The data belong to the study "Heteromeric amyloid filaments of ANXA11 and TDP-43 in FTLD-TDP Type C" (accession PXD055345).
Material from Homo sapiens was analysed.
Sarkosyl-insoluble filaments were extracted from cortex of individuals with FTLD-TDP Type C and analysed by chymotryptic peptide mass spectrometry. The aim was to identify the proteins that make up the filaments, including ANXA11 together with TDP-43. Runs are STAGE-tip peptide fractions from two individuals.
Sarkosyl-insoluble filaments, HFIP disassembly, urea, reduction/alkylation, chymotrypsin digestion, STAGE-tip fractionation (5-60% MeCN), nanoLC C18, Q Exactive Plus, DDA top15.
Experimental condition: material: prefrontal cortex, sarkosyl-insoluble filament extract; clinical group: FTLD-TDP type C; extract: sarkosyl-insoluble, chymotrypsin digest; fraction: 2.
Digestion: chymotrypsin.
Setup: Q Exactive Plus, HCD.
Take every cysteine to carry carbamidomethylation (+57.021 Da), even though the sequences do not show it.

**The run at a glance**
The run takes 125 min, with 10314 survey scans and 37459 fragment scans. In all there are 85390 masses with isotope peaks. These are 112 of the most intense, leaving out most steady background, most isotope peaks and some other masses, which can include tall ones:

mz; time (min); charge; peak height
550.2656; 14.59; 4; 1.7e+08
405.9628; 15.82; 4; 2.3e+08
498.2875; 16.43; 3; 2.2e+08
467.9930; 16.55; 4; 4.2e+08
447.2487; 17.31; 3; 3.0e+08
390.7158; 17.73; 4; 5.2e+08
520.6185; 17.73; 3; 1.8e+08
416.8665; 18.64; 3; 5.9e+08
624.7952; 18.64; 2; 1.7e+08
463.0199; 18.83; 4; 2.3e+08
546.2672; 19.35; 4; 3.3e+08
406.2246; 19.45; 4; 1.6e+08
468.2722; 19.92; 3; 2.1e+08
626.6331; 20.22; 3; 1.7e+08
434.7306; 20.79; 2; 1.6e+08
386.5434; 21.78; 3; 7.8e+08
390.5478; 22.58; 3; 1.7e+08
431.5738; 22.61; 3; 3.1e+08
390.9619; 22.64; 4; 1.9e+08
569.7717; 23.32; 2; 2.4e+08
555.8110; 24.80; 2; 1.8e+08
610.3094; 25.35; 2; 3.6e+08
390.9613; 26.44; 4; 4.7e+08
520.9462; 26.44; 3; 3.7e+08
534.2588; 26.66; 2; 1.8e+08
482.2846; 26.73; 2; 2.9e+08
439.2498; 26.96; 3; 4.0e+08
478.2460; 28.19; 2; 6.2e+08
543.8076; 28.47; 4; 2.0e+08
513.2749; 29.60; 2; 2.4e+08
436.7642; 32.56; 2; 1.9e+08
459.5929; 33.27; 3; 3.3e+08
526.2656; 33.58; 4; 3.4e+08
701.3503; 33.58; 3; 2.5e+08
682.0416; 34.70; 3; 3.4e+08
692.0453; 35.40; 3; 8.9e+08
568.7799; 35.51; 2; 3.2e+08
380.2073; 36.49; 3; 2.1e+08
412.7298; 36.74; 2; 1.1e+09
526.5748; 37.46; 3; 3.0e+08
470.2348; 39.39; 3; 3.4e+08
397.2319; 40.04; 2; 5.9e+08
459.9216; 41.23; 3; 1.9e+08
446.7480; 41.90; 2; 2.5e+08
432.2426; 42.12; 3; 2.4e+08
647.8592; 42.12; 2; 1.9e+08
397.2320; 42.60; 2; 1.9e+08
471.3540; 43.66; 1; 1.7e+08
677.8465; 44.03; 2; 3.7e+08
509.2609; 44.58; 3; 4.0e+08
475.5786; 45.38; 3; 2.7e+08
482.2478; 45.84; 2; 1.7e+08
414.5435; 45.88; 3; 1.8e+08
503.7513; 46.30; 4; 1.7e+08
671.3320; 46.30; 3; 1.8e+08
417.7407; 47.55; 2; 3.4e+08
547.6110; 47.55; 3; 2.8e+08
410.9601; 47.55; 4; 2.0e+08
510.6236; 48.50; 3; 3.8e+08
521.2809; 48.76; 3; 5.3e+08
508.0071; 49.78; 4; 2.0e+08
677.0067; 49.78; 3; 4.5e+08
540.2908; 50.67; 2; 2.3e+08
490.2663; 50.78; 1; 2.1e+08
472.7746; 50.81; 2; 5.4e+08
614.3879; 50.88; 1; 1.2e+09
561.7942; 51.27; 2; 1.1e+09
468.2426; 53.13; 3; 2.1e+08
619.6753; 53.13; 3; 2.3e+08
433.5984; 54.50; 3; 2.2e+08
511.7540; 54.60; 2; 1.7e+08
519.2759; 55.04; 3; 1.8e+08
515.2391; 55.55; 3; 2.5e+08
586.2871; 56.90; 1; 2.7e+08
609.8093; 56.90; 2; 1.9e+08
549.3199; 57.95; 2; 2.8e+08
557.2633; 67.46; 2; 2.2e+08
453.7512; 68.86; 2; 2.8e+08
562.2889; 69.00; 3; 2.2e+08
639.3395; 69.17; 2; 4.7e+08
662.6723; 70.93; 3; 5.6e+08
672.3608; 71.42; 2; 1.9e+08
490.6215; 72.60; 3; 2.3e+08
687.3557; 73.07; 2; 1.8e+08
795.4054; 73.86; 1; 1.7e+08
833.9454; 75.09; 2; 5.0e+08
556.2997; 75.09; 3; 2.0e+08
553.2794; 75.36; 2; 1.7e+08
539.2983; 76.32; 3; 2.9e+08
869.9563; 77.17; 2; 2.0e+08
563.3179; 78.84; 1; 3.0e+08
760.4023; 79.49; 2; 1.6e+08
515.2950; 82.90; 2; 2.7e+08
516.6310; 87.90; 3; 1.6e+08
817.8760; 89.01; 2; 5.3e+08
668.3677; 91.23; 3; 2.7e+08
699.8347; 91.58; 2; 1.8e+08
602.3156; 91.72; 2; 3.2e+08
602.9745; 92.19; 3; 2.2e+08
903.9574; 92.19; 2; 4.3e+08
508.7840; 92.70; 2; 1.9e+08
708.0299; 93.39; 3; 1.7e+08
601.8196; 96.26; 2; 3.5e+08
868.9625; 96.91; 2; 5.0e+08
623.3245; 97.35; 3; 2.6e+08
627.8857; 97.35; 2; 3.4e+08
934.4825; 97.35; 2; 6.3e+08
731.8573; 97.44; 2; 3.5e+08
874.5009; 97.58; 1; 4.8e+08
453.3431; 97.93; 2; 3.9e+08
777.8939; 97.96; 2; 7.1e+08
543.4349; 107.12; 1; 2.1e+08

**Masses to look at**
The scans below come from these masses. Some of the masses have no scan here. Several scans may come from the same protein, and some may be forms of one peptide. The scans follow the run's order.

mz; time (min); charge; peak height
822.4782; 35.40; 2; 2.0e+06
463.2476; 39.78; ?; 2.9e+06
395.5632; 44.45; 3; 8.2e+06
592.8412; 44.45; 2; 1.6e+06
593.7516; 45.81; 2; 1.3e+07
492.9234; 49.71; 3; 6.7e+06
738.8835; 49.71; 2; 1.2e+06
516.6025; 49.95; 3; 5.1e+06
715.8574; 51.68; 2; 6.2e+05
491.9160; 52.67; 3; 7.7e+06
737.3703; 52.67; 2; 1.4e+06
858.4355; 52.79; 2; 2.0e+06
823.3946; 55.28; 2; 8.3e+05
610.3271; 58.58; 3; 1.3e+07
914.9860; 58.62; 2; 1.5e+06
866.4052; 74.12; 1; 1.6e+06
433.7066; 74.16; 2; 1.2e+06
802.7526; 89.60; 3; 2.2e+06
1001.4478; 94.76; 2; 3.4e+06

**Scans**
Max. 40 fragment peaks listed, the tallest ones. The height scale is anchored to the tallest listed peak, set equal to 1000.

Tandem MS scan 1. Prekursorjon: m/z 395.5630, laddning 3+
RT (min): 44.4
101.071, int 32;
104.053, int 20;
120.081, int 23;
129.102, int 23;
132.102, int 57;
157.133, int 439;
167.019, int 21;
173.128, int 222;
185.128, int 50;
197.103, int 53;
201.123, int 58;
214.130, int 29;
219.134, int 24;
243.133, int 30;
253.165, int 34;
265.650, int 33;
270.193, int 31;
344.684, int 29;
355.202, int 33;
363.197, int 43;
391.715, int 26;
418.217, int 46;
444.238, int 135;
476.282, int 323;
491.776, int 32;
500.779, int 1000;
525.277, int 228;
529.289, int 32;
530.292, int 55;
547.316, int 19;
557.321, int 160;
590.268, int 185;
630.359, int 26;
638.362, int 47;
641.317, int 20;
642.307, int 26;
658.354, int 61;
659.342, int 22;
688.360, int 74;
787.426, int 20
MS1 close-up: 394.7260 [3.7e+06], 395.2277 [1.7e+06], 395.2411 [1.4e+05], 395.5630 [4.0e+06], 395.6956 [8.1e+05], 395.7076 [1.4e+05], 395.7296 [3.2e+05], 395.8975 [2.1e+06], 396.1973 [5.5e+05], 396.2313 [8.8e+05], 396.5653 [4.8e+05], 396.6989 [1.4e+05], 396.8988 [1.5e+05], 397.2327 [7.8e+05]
Ion assignments: 132.102 [y1 +L], 219.134 [y2 +S], 476.282 [y4 +TR], 688.360 [y6 +PD], 344.684 [y6 2+], 787.426 [y7 +V], 500.779 [y9 2+ +GR], 557.321 [y10 2+ +I], 185.128 [b2 +AI], 355.202 [b7 2+], 201.123 [y2-H2O], 491.776 [y9-H2O 2+], 157.133 [a2], 214.130 [internal-GR]
Putative peptide: AIGRVPDTRSL (prob. 0.99)
Source protein: Thioredoxin reductase 2, mitochondrial (TXNRD2, Q9NNW7)

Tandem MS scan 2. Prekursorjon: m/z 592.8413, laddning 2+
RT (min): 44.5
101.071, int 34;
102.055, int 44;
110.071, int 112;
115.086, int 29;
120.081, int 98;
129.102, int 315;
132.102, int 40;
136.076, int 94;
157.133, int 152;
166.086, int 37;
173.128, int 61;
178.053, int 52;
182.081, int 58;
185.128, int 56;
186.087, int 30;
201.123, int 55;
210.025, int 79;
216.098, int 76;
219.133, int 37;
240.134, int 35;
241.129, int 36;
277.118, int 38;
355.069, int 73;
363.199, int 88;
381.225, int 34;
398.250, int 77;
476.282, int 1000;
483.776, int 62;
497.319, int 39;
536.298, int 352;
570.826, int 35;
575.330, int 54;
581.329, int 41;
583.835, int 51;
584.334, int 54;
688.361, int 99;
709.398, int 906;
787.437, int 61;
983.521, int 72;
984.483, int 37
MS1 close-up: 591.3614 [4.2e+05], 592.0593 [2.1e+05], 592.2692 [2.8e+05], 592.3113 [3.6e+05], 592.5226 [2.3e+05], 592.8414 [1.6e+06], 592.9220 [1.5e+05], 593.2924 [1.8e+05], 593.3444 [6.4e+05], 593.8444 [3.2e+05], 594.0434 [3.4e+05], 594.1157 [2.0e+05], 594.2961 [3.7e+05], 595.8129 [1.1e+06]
Same neutral mass as scan 1, in a different charge state and at about the same time. Recurring here: that scan's b2, y1, y2, y4, y6 and y7.
Ion assignments: 132.102 [y1 +L], 219.133 [y2 +S], 476.282 [y4 +TR], 688.361 [y6 +PD], 787.437 [y7 +V], 185.128 [b2 +AI], 398.250 [b4 +GR], 497.319 [b5 +V], 709.398 [b7 +PD], 483.776 [b9 2+ +TR], 201.123 [y2-H2O], 983.521 [y9-NH3], 381.225 [b4-NH3], 157.133 [a2], 583.835 [precursor-H2O 2+], 584.334 [precursor-H2O 2+ iso1]
Putative peptide: AIGRVPDTRSL (prob. 0.99)
Source protein: Thioredoxin reductase 2, mitochondrial (TXNRD2, Q9NNW7)

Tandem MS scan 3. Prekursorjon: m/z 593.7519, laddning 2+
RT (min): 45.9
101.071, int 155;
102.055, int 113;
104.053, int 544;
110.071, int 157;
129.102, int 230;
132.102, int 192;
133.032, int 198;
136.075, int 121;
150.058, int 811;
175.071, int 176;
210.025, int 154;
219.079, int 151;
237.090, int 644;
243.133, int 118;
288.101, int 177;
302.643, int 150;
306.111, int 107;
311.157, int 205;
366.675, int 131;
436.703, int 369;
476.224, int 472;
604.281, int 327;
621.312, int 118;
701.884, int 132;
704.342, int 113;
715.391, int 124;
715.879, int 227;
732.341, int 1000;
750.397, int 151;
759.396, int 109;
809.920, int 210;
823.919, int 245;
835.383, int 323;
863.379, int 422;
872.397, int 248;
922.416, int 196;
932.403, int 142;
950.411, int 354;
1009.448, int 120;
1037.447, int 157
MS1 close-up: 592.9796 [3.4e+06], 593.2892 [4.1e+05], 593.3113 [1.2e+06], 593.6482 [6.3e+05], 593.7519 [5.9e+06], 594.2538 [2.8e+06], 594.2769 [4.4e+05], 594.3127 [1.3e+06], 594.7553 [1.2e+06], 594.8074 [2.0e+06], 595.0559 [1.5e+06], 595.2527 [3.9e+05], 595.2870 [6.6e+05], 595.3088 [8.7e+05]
Ion assignments: 150.058 [y1 +M], 237.090 [y2 +S], 476.224 [b4], 604.281 [b5 +Q], 302.643 [b5 2+], 732.341 [b6 +Q], 366.675 [b6 2+], 863.379 [b7 +M], 950.411 [b8 +S], 1037.447 [b9 +S], 219.079 [y2-H2O], 306.111 [y3-H2O], 932.403 [b8-H2O], 704.342 [a6], 835.383 [a7], 922.416 [a8], 1009.448 [a9], 175.071 [internal-SS], 101.071 [immonium Q], 104.053 [immonium M]
Putative peptide: RGFDQQMSSM (prob. 0.99)
Source protein: Thioredoxin reductase 2, mitochondrial (TXNRD2, Q9NNW7)

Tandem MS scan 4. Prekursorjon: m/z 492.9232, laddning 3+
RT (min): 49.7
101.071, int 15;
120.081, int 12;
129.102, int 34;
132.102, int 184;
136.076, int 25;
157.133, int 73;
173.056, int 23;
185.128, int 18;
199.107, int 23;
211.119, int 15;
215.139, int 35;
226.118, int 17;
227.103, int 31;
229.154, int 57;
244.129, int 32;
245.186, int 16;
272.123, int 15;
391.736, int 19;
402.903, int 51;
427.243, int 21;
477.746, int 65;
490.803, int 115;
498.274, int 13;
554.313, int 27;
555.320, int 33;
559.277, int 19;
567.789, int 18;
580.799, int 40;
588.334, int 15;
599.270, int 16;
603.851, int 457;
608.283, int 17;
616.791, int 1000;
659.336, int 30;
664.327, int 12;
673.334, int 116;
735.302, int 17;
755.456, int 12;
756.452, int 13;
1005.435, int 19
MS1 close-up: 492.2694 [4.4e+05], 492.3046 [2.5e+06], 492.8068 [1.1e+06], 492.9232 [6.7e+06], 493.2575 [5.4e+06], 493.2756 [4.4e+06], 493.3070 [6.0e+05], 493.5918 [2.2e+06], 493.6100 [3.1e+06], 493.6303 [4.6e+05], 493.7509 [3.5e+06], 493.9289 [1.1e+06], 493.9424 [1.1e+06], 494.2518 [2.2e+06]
Ion assignments: 132.102 [y1 +L], 245.186 [y2 +L], 427.243 [b5], 498.274 [b6 +A], 477.746 [b10 2+], 559.277 [b11 2+ +Y], 616.791 [b12 2+ +D], 673.334 [b13 2+ +L], 211.119 [b2-NH3], 608.283 [b12-NH3 2+], 664.327 [b13-H2O 2+], 101.071 [immonium Q], 136.076 [immonium Y]
Putative peptide: ARGAAAGQRDYDLL (prob. 0.90)
Source protein: Thioredoxin reductase 2, mitochondrial (TXNRD2, Q9NNW7)

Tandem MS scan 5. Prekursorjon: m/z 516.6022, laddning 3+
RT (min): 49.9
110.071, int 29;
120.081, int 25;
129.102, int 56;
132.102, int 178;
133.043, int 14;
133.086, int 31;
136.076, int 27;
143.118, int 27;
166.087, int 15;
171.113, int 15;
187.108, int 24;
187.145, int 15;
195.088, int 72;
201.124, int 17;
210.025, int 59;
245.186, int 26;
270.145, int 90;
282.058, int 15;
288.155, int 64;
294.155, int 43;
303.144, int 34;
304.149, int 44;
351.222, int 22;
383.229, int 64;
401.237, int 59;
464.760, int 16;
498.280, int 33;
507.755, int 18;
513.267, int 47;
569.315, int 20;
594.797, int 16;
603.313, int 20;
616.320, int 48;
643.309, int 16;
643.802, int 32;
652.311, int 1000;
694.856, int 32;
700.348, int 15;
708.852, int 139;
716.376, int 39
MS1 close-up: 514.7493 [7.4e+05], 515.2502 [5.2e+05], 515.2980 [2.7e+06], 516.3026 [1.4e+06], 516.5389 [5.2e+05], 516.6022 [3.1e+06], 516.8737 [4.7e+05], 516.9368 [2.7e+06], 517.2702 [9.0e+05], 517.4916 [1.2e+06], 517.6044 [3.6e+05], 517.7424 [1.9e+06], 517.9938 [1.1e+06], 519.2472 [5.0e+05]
Relative to scan 4, the neutral mass is about 71.04 Da heavier. Shared peaks include scan 4's y1 and y2. Moved by the same mass, divided by the ion's charge: that scan's b5 to 498.280 (b6 here), b6 to 569.315 (b7 here), b10 2+ to 513.267 (b11 2+ here), b11 2+ to 594.797 (b12 2+ here), b12 2+ to 652.311 (b13 2+ here).
Ion assignments: 132.102 [y1 +L], 245.186 [y2 +L], 498.280 [b6], 569.315 [b7 +A], 513.267 [b11 2+], 594.797 [b12 2+ +Y], 652.311 [b13 2+ +D], 708.852 [b14 2+ +L], 694.856 [y13-NH3 2+], 643.309 [b13-H2O 2+], 643.802 [b13-NH3 2+], 136.076 [immonium Y]
Putative peptide: AARGAAAGQRDYDLL (prob. 0.90)
Source protein: Thioredoxin reductase 2, mitochondrial (TXNRD2, Q9NNW7)

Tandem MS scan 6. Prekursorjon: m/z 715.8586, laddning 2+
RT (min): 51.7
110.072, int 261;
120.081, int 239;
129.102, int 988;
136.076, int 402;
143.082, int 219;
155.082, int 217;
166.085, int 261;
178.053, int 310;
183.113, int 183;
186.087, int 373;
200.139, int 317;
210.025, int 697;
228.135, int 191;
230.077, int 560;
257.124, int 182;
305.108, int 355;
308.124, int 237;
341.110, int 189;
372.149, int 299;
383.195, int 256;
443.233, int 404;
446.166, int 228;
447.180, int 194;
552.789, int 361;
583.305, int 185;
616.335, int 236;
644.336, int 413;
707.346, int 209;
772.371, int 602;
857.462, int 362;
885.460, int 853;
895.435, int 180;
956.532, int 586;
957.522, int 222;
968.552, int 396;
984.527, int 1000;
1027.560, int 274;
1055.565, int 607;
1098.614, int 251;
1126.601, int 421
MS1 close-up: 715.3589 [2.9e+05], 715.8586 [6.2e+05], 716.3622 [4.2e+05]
Ion assignments: 305.108 [y3 +NDG], 447.180 [y5 +AA], 772.371 [b7], 885.460 [b8 +L], 443.233 [b8 2+], 984.527 [b9 +V], 1055.565 [b10 +A], 1126.601 [b11 +A], 857.462 [a8], 956.532 [a9], 707.346 [precursor-NH3 2+], 257.124 [internal-AAN], 372.149 [internal-AAND]
Putative peptide: IREGMGQLVAANDG (prob. 0.90)
Source protein: Pygopus homolog 2 (PYGO2, Q9BRQ0)

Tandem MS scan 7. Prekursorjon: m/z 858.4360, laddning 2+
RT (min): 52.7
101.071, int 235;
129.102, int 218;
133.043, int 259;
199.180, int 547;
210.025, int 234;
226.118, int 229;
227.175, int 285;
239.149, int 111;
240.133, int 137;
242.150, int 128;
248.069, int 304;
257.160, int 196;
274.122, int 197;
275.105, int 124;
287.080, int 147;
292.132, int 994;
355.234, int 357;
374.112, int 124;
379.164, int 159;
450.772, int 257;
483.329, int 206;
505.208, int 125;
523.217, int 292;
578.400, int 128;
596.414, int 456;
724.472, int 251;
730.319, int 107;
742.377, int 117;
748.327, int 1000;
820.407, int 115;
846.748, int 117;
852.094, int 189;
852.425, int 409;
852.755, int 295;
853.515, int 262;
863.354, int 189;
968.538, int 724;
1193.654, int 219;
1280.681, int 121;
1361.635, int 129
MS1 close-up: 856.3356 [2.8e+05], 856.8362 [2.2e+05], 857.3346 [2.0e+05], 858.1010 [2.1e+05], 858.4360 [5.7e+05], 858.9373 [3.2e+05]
Ion assignments: 292.132 [y2 +CL], 379.164 [y3 +S], 523.217 [y5 +SG], 748.327 [y7 +PQ], 863.354 [y8 +D], 1361.635 [y12], 227.175 [b2 +II], 355.234 [b3 +Q], 483.329 [b4 +K], 596.414 [b5 +I], 724.472 [b6 +Q], 853.515 [b7 +E], 968.538 [b8 +D], 1193.654 [b10 +PQ], 1280.681 [b11 +S], 274.122 [y2-H2O], 505.208 [y5-H2O], 730.319 [y7-H2O], 578.400 [b5-H2O], 199.180 [a2], 226.118 [internal-PQ], 242.150 [internal-IQ], 248.069 [internal-SC], 257.160 [internal-QK], 101.071 [immonium Q], 133.043 [immonium C(cam)]
Putative peptide: IIQKIQEDPQSGSCL (prob. 0.99)
Source protein: RNA-binding protein Nova-1 (NOVA1, P51513)

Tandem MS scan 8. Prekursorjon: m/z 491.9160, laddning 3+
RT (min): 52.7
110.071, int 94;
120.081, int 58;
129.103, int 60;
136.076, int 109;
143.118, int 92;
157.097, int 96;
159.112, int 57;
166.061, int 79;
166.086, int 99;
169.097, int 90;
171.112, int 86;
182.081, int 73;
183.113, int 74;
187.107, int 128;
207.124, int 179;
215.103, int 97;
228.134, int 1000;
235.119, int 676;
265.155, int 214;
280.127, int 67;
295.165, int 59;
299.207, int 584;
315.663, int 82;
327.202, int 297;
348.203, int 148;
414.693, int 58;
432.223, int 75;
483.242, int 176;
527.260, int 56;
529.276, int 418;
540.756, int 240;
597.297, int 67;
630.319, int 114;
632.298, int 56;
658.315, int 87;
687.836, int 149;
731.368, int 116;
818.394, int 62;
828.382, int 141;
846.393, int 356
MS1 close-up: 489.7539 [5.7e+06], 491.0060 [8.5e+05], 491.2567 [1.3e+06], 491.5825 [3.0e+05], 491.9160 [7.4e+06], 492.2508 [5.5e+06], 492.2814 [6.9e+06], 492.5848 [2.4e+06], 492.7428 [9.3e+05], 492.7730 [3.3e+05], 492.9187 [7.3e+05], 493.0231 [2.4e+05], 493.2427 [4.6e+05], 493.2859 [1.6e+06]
Ion assignments: 182.081 [y1 +Y], 295.165 [y2 +I], 432.223 [y3 +H], 529.276 [y4 +P], 630.319 [y11 2+], 687.836 [y12 2+ +D], 215.103 [b2 +VD], 658.315 [b6], 846.393 [b8 +TS], 828.382 [b8-H2O], 414.693 [b8-H2O 2+], 187.107 [a2], 818.394 [a8], 348.203 [internal-PHI], 110.071 [immonium H], 136.076 [immonium Y]
Putative peptide: VDSREATSVPHIY (prob. 0.99)
Source protein: Thioredoxin reductase 2, mitochondrial (TXNRD2, Q9NNW7)

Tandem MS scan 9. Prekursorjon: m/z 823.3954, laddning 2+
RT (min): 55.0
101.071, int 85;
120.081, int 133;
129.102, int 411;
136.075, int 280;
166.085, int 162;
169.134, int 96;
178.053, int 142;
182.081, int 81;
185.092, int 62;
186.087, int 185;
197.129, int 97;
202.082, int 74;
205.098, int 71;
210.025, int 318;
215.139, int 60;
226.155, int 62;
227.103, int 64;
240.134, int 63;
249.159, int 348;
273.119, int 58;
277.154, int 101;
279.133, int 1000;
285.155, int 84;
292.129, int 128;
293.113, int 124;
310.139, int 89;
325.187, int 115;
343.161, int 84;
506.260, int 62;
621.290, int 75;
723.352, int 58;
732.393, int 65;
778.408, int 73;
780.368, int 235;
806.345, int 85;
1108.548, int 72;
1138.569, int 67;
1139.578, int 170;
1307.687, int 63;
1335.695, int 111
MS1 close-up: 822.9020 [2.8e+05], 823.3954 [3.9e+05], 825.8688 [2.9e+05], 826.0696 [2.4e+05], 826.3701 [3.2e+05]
Ion assignments: 182.081 [y1 +Y], 279.133 [y2 +P], 621.290 [y6], 186.087 [b2 +AN], 285.155 [b3 +V], 273.119 [internal-ANS], 325.187 [internal-GPVA], 343.161 [internal-PTGS], 136.075 [immonium Y]
Putative peptide: ANVTGPVANSNPTGSPY (prob. 0.90)
Source protein: RNA-binding protein Nova-1 (NOVA1, P51513)

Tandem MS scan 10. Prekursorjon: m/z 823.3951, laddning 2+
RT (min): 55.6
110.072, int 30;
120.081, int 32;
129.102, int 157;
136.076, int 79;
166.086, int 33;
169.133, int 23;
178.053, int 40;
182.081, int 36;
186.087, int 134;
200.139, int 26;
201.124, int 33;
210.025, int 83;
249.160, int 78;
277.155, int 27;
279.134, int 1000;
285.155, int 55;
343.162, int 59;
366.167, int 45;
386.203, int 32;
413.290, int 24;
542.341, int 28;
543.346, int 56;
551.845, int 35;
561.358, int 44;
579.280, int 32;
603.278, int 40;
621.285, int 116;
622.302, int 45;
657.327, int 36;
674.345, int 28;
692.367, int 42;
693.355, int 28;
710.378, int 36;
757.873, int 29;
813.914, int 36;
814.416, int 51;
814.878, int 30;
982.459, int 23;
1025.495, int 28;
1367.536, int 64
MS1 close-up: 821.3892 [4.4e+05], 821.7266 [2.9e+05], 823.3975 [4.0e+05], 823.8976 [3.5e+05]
The same precursor as scan 9. The peaks in common include scan 9's b2, b3, y1, y2 and y6.
Ion assignments: 182.081 [y1 +Y], 279.134 [y2 +P], 366.167 [y3 +S], 621.285 [y6 +PTG], 186.087 [b2 +AN], 285.155 [b3 +V], 386.203 [b4 +T], 710.378 [b8], 1025.495 [b11 +NSN], 603.278 [y6-H2O], 692.367 [b8-H2O], 693.355 [b8-NH3], 814.878 [precursor-NH3 2+], 201.124 [internal-VT], 343.162 [internal-PTGS], 136.076 [immonium Y]
Putative peptide: ANVTGPVANSNPTGSPY (prob. 0.99)
Source protein: RNA-binding protein Nova-1 (NOVA1, P51513)

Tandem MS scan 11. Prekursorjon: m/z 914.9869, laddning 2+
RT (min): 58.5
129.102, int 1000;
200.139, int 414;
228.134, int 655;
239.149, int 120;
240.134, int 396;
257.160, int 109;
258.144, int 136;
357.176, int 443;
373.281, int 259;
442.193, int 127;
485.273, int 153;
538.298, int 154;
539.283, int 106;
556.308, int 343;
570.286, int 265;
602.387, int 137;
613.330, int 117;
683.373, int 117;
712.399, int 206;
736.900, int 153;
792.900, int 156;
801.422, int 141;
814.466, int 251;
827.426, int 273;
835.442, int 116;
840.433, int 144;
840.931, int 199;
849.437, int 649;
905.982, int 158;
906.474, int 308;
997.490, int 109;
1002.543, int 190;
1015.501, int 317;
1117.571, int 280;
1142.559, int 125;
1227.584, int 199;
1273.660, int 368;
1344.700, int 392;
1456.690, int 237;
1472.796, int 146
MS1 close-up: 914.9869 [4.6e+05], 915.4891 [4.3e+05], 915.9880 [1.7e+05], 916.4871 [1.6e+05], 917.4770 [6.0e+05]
Ion assignments: 373.281 [y3 +KIL], 602.387 [y5 +TQ], 814.466 [y7 +PD], 1002.543 [y9 +TS], 1117.571 [y10 +D], 1273.660 [y12 +GV], 1344.700 [y13 +A], 1472.796 [y14 +K], 736.900 [y14 2+], 801.422 [y15 2+ +E], 228.134 [b2 +NL], 357.176 [b3 +E], 485.273 [b4 +K], 556.308 [b5 +A], 613.330 [b6 +G], 712.399 [b7 +V], 827.426 [b8 +D], 1015.501 [b10 +TS], 1227.584 [b12 +PD], 1456.690 [b14 +TQ], 792.900 [b15 2+ +K], 849.437 [b16 2+ +I], 538.298 [b5-H2O], 539.283 [b5-NH3], 997.490 [b10-H2O], 840.433 [b16-H2O 2+], 840.931 [b16-NH3 2+], 200.139 [a2], 905.982 [precursor-H2O 2+], 906.474 [precursor-NH3 2+], 240.134 [internal-EK-H2O], 257.160 [internal-QK], 258.144 [internal-EK], 442.193 [internal-PDTQ], 570.286 [internal-PDTQK], 683.373 [internal-PDTQKI]
Putative peptide: NLEKAGVDTSPDTQKIL (prob. 0.99)
Source protein: Thioredoxin reductase 2, mitochondrial (TXNRD2, Q9NNW7)

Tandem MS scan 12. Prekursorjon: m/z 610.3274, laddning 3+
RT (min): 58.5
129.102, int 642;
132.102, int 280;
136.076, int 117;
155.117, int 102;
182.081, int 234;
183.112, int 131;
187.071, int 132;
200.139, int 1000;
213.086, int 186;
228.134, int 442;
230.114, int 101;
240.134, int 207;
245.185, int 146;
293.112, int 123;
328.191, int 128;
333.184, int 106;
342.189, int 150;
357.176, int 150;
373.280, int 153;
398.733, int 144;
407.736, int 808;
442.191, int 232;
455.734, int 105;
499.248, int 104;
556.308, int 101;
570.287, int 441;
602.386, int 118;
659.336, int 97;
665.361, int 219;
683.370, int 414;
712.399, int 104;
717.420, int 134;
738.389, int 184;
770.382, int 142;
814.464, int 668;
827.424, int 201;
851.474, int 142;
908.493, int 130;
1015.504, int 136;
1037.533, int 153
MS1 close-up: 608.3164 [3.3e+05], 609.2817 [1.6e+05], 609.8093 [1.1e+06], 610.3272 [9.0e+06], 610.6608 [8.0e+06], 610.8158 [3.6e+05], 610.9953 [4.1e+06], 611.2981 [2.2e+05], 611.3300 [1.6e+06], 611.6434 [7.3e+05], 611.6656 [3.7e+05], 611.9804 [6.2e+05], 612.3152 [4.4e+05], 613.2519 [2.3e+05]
The same neutral mass as scan 11, in a different charge state and at about the same time. The peaks in common include that scan's b3, b5, b7, b8, b10, y3, y5 and y7.
Ion assignments: 132.102 [y1 +L], 245.185 [y2 +I], 373.280 [y3 +K], 602.386 [y5 +TQ], 717.420 [y6 +D], 814.464 [y7 +P], 407.736 [y7 2+], 228.134 [b2 +NL], 357.176 [b3 +E], 556.308 [b5 +KA], 712.399 [b7 +GV], 827.424 [b8 +D], 1015.504 [b10 +TS], 398.733 [y7-H2O 2+], 455.734 [b9-H2O 2+], 499.248 [b10-H2O 2+], 200.139 [a2], 213.086 [internal-PD], 230.114 [internal-TQ], 442.191 [internal-PDTQ], 570.287 [internal-PDTQK], 683.370 [internal-PDTQKI]
Putative peptide: NLEKAGVDTSPDTQKIL (prob. 0.99)
Source protein: Thioredoxin reductase 2, mitochondrial (TXNRD2, Q9NNW7)

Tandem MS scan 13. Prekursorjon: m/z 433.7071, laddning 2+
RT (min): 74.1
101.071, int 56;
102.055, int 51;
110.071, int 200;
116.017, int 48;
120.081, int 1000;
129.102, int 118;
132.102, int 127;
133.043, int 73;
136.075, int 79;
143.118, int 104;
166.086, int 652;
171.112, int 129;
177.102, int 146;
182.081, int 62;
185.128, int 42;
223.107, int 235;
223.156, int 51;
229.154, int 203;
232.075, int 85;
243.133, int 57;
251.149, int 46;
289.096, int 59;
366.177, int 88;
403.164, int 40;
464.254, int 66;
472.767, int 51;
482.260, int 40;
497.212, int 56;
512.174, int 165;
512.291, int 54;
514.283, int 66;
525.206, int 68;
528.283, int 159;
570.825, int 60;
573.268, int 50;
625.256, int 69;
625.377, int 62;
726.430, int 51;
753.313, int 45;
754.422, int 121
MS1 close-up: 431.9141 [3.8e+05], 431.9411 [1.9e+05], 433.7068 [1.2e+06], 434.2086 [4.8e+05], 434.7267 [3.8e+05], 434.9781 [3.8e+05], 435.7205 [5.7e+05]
Ion assignments: 166.086 [y1 +F], 223.107 [y2 +G], 171.112 [b2 +VA], 573.268 [b5 +LEC], 143.118 [a2], 185.128 [internal-AL], 232.075 [internal-CA], 243.133 [internal-LE], 289.096 [internal-CAG], 403.164 [internal-LEC], 102.055 [immonium E], 120.081 [immonium F], 133.043 [immonium C(cam)]
Putative peptide: VALECAGF (prob. 0.98)
Source protein: Thioredoxin reductase 2, mitochondrial (TXNRD2, Q9NNW7) (or a close relative)

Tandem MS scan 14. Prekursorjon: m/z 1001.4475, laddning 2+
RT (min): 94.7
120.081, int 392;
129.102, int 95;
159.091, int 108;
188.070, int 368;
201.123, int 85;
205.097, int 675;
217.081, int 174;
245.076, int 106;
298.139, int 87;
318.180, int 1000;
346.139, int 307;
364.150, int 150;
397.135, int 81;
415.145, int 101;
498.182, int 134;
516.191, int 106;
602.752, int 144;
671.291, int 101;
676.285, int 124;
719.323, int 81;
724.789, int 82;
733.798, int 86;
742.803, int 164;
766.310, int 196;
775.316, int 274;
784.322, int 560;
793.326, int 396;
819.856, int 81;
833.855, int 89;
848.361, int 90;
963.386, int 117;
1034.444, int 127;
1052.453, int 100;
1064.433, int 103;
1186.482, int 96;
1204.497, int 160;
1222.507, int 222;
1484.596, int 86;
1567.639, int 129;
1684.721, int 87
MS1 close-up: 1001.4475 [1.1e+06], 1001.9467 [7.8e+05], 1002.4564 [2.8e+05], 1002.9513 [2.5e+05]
Ion assignments: 205.097 [y1 +W], 318.180 [y2 +L], 245.076 [b2 +ED], 719.323 [b7], 848.361 [b8 +E], 963.386 [b9 +D], 1064.433 [b10 +T], 1222.507 [b12 +GT], 1484.596 [b14 +FD], 742.803 [b14 2+], 793.326 [b15 2+ +T], 1684.721 [b16 +V], 415.145 [b4-H2O], 516.191 [b5-H2O], 1204.497 [b12-H2O], 602.752 [b12-H2O 2+], 676.285 [b13-H2O 2+], 733.798 [b14-H2O 2+], 1567.639 [b15-H2O], 784.322 [b15-H2O 2+], 833.855 [b16-H2O 2+], 217.081 [a2], 201.123 [internal-TV], 346.139 [internal-TFD-H2O], 364.150 [internal-TFD], 120.081 [immonium F], 159.091 [immonium W]
Putative peptide: EDSTTGKEDTGTFDTVLW (prob. 0.99)
Source protein: Thioredoxin reductase 2, mitochondrial (TXNRD2, Q9NNW7)

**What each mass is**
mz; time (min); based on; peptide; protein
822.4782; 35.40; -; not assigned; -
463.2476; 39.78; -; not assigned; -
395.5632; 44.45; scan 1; AIGRVPDTRSL; TXNRD2
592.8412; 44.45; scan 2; AIGRVPDTRSL; TXNRD2
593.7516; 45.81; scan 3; RGFDQQMSSM; TXNRD2
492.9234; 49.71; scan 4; ARGAAAGQRDYDLL; TXNRD2
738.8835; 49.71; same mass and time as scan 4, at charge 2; ARGAAAGQRDYDLL; TXNRD2
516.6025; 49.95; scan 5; AARGAAAGQRDYDLL; TXNRD2
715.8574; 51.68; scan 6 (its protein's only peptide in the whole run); IREGMGQLVAANDG; PYGO2 (rests on one peptide)
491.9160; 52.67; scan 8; VDSREATSVPHIY; TXNRD2
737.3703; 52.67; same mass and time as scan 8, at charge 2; VDSREATSVPHIY; TXNRD2
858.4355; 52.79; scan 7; IIQKIQEDPQSGSCL; NOVA1
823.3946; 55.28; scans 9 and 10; ANVTGPVANSNPTGSPY; NOVA1
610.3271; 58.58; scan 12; NLEKAGVDTSPDTQKIL; TXNRD2
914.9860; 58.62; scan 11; NLEKAGVDTSPDTQKIL; TXNRD2
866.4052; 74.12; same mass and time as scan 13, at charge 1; VALECAGF; TXNRD2 (or a close relative)
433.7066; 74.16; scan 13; VALECAGF; TXNRD2 (or a close relative)
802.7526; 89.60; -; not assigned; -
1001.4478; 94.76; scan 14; EDSTTGKEDTGTFDTVLW; TXNRD2

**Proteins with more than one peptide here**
- Scans 1, 2, 3, 4, 5, 8, 11, 12, 13 and 14: 8 peptides of Thioredoxin reductase 2, mitochondrial (TXNRD2, Q9NNW7). These scans cover residues 29-43, 229-236, 254-263 and 297-355 of its 524 residues. 1 of the peptides could also come from a close relative.
- Scans 7, 9 and 10: 2 peptides of RNA-binding protein Nova-1 (NOVA1, P51513). These scans cover residues 237-251 and 256-272 of its 507 residues.